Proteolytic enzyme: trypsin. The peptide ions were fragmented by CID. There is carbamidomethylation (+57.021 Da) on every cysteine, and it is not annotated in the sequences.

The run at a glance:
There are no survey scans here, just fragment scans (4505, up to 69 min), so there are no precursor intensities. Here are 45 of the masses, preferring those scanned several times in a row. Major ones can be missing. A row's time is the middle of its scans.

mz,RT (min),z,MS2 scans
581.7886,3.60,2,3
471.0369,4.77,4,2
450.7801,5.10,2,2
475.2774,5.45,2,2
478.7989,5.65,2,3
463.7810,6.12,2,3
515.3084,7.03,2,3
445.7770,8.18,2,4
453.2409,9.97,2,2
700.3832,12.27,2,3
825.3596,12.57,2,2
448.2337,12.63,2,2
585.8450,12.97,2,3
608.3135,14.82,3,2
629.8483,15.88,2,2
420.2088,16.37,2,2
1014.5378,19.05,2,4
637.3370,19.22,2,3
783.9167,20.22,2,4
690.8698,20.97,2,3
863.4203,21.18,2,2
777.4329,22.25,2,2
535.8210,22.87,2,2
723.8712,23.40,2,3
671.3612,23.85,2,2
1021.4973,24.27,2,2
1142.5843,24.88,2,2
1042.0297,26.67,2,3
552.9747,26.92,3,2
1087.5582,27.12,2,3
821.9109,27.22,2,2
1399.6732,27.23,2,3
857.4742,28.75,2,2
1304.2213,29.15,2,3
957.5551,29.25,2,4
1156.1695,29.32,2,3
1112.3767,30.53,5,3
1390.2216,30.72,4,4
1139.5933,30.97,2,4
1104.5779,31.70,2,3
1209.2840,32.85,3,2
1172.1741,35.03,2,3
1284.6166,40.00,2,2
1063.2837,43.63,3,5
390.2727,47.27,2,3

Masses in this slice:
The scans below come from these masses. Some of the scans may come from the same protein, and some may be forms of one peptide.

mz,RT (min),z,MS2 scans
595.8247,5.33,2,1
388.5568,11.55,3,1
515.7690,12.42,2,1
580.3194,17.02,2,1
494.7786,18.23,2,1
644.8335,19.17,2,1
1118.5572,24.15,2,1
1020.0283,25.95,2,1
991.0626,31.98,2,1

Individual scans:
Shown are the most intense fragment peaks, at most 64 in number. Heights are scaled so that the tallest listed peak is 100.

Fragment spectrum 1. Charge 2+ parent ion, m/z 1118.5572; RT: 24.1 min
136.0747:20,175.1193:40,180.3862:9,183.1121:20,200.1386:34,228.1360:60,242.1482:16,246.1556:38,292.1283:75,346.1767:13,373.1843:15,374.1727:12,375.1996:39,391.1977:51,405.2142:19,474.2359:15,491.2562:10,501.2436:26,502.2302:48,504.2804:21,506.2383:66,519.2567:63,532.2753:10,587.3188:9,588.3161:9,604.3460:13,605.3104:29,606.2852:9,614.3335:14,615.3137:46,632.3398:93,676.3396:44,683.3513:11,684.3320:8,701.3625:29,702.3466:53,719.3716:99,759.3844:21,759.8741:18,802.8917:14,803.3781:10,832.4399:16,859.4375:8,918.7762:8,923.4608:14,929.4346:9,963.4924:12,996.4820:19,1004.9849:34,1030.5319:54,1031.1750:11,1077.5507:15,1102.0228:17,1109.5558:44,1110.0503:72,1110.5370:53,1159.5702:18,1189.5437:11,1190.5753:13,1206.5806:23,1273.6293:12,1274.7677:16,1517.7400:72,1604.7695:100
Fragment annotation:
ion	m/z
y1	175.12
y2	246.16
y3	375.20
y4	506.24
y5	605.31
y6	676.34
y8	832.44
y10	1030.53
y11	1159.57
y12	1273.63
y14	1517.74
y14^2	759.38
y15	1604.77
y15^2	802.89
y16^2	859.44
y17^2	923.46
y18^2	1004.98
b2	228.14
b3	391.20
b4	519.26
b5	632.34
b6	719.37
b8	963.49
b9	1077.55
b10	1206.58
y18-17^2	996.48
b3-18	373.18
b3-17	374.17
b4-18	501.24
b4-17	502.23
b5-18	614.33
b5-17	615.31
b6-18	701.36
b6-17	702.35
b10-17	1189.54
a2	200.14
a5	604.35
precursor-18^2	1109.56
precursor-17^2	1110.05
int. QI	242.15
int. YQ	292.13
int. YQI	405.21
int. VYQI	504.28
imm(Y)	136.07
Match: QVYQISPFNEPTGVAVMEAR
Conf.: 99%
Could also be: none found

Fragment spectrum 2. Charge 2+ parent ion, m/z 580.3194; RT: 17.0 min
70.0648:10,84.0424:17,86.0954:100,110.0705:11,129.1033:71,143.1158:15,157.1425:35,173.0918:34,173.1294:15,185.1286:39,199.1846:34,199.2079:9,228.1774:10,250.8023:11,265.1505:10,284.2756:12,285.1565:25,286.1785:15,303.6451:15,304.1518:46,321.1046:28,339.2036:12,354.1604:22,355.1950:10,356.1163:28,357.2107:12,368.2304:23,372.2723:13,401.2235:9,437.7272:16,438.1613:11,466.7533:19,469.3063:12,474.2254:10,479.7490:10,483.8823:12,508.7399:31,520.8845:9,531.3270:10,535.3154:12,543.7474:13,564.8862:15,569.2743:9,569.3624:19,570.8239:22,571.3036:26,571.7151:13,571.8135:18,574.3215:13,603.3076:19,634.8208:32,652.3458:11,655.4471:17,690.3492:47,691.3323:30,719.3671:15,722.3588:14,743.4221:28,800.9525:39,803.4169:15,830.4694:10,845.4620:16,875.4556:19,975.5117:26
Fragment annotation:
ion	m/z
y5	603.31
y6	690.35
y7	803.42
y8^2	437.73
y9	975.51
b2	185.13
b3	286.18
b4	357.21
y1-18	129.10
y9-17^2	479.75
b4-18	339.20
precursor-18^2	571.30
precursor-17^2	571.81
imm(L/I)	86.10
Match: LATALSLNNN[Deamidated]K
Conf.: 45%
Could also be: LATALSLN[Deamidated]NNK - 30%; LATALSLNN[Deamidated]NK - 25%

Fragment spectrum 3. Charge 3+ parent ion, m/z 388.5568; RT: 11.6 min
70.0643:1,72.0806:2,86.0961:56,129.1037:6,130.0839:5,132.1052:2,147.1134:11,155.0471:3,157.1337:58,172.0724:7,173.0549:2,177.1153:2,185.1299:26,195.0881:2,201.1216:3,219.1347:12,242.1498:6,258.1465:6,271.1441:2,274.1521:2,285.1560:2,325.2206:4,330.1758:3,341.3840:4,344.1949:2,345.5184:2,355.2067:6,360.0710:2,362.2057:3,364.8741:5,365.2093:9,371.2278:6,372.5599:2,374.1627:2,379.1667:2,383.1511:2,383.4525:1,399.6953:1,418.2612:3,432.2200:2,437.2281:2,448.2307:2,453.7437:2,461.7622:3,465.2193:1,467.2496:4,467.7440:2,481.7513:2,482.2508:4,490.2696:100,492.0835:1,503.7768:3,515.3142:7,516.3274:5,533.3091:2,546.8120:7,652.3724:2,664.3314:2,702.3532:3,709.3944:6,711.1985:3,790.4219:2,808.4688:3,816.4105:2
Fragment annotation:
ion	m/z
y1	147.11
y4	418.26
y5	515.31
y6	652.37
y7	709.39
y7^2	355.21
y8	808.47
y9^2	461.76
y10^2	490.27
y11^2	546.81
y11^3	364.87
b2	185.13
b3	242.15
y1-18	129.10
y1-17	130.08
y4-17^2	201.12
y10-17^2	481.75
a2	157.13
int. GN	172.07
int. GH	195.09
int. LGN	285.16
imm(P)	70.06
imm(V)	72.08
imm(L/I)	86.10
Match: ALGNVGHPASIK
Conf.: 99%
Could also be: none found

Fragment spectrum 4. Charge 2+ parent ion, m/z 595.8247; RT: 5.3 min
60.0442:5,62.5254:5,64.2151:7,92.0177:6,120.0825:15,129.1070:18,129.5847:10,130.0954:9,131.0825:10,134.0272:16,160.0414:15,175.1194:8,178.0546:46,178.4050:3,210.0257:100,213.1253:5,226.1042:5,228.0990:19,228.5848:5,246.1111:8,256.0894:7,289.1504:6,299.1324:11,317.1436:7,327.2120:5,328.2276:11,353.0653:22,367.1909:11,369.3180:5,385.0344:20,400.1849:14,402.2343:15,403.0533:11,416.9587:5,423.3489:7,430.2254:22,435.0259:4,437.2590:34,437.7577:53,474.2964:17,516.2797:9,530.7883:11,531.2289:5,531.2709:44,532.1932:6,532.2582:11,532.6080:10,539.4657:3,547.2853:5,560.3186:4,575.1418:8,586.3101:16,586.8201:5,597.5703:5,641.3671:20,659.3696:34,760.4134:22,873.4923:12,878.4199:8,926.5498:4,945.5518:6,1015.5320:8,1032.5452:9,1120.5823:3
Fragment annotation:
ion	m/z
y1	175.12
y3	437.26
y6	760.41
y7	873.49
b3	317.14
b4	430.23
b9	1015.53
b3-18	299.13
a1	60.04
a3	289.15
a4	402.23
precursor-18^2	586.31
Match: STQLSHVVYR at M+1
Conf.: 25%
Could also be: none found

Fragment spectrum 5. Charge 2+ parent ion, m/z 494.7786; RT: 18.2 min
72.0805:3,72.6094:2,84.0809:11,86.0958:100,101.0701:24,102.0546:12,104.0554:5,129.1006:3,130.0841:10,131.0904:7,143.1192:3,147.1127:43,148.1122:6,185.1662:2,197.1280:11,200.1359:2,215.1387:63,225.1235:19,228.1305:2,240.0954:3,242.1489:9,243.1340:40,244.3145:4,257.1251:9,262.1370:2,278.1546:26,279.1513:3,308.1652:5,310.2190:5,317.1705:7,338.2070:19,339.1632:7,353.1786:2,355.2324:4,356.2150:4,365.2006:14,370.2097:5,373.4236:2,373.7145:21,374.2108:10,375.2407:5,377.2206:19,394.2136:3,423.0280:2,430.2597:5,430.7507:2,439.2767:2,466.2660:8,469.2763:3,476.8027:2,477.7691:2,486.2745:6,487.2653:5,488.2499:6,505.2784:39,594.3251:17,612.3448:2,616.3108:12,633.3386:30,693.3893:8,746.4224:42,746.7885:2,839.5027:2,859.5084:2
Fragment annotation:
ion	m/z
y1	147.11
y2	278.15
y3	377.22
y4	505.28
y5	633.34
y5^2	317.17
y6	746.42
y6^2	373.71
y7	859.51
y7^2	430.26
b2	243.13
b3	356.22
b5	612.34
y1-18	129.10
y1-17	130.08
y4-17	488.25
y5-17	616.31
y6-17^2	365.20
b2-18	225.12
b3-18	338.21
b4-18	466.27
b5-18	594.33
b6-18	693.39
a1	102.05
a2	215.14
int. LQ	242.15
int. QQ	257.13
int. LLQ	355.23
int. LQQ	370.21
int. LQQV	469.28
imm(V)	72.08
imm(K-17)	84.08
imm(L/I)	86.10
imm(Q)	101.07
imm(M)	104.06
Match: ELLQQVMK
Conf.: 99%
Could also be: none found

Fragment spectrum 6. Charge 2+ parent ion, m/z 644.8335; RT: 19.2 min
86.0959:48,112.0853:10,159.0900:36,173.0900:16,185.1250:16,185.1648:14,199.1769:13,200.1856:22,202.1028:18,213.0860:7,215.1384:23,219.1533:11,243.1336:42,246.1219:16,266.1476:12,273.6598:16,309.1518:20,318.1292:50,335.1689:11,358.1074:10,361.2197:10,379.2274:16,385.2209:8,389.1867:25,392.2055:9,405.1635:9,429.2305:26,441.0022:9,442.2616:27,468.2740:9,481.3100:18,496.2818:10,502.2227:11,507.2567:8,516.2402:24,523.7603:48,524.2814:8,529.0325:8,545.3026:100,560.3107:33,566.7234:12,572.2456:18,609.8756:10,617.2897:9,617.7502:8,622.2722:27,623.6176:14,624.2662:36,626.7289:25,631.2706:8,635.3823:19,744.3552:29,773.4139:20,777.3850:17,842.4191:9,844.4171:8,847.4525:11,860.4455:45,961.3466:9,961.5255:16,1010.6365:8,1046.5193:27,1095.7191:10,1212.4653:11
Fragment annotation:
ion	m/z
y3	361.22
y5	545.30
y7	773.41
y8	860.45
y9	1046.52
y9^2	523.76
b2	243.13
b4	516.24
b6	744.36
a2	215.14
imm(L/I)	86.10
imm(R-17)	112.09
imm(W)	159.09
Match: LEWSEVPSSVR
Conf.: 95%
Could also be: none found

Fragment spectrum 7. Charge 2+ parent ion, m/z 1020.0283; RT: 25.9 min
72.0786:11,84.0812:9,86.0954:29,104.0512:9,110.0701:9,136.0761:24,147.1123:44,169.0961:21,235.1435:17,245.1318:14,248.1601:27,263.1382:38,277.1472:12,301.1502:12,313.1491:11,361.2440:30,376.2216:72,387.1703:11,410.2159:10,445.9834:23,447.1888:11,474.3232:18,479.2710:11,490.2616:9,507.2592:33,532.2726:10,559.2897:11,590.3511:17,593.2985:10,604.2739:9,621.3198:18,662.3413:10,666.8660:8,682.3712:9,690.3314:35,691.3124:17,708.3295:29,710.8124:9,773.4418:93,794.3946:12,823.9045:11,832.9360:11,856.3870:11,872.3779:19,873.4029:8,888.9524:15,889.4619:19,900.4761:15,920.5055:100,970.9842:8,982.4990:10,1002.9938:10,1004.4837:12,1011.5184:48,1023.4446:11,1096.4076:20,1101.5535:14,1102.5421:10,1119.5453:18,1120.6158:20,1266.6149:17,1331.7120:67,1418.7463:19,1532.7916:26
Fragment annotation:
ion	m/z
y1	147.11
y2	248.16
y3	361.24
y4	474.32
y7	773.44
y8	920.51
y10	1120.62
y12	1331.71
y13	1418.75
y14	1532.79
y16^2	888.95
b2	263.14
b3	376.22
b4	507.26
b6	708.33
b10	1119.55
b11	1266.61
y15-17^2	823.90
b2-18	245.13
b5-17	604.27
b6-18	690.33
b6-17	691.31
a2	235.14
precursor-17^2	1011.52
int. PNT	313.15
int. FPSD	447.19
imm(V)	72.08
imm(K-17)	84.08
imm(L/I)	86.10
imm(M)	104.05
imm(Y)	136.08
y16^2 13C	889.46
Match: VYLMNSPNTVFPSDIITK
Conf.: 99%
Could also be: none found

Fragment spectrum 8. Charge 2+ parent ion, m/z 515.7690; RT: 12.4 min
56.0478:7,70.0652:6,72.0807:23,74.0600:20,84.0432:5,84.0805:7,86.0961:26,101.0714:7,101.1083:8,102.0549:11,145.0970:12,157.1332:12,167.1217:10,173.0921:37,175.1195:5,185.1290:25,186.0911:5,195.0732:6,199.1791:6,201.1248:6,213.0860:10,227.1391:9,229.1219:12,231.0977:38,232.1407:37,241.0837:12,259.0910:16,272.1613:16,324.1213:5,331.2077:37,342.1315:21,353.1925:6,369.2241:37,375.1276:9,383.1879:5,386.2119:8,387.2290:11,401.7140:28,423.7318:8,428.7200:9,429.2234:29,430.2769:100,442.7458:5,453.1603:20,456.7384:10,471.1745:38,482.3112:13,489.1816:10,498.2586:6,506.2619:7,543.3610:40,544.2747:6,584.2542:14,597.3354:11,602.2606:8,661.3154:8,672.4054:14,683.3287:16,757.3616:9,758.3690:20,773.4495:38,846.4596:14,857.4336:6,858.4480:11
Fragment annotation:
ion	m/z
y1	175.12
y7	858.45
b2	173.09
b3	272.16
b5	498.26
b6	597.34
b7	757.36
y8-17^2	456.74
b4-18	383.19
a1	74.06
a2	145.10
imm(P)	70.07
imm(V)	72.08
imm(E)	102.05
Match: TAVEPVCVR
Conf.: 98%
Could also be: none found
Further peaks fit a co-eluting peptide: EETEIVVGR/2 at m/z 516.27, with y2 232.14, b2 259.09, y3 331.21, y4 430.28, b4 489.18, y5 543.36, y6 672.41, y7 773.45, b8 857.43

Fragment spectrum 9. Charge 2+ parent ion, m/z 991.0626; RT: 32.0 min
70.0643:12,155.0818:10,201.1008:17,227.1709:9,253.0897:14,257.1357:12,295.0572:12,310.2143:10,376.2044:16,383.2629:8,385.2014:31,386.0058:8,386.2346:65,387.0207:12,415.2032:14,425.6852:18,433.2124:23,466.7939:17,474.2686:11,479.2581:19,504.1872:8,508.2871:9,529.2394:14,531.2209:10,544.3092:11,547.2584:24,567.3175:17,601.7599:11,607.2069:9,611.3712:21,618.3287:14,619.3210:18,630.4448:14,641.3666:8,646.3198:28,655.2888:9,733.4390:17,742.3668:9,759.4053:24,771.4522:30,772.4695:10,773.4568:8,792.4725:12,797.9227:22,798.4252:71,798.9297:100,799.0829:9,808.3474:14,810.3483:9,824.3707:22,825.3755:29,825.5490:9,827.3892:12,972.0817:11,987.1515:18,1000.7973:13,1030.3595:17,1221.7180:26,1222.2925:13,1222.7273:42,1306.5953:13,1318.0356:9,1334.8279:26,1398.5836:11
Fragment annotation:
ion	m/z
y12	1221.72
y12^2	611.37
y13	1334.83
b5	547.26
b6	646.32
b7	759.41
b4-17	415.20
b5-18	529.24
b7-17	742.37
a6	618.33
imm(P)	70.06
y12 13C	1222.73
Match: NFLGDVIPPGITIVAQAVR at M+1
Conf.: 35%
Could also be: NFLGDVIPPGITIVAQ[Deamidated]AVR - 20%

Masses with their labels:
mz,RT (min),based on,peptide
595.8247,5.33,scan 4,STQLSHVVYR at M+1 (only a guess)
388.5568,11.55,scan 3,ALGNVGHPASIK
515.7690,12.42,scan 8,TAVEPVCVR
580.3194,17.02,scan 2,LATALSLNNN[Deamidated]K (site uncertain)
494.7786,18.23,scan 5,ELLQQVMK
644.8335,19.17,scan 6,LEWSEVPSSVR
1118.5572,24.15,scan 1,QVYQISPFNEPTGVAVMEAR
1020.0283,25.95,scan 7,VYLMNSPNTVFPSDIITK
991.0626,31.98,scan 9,NFLGDVIPPGITIVAQAVR at M+1 (only a guess)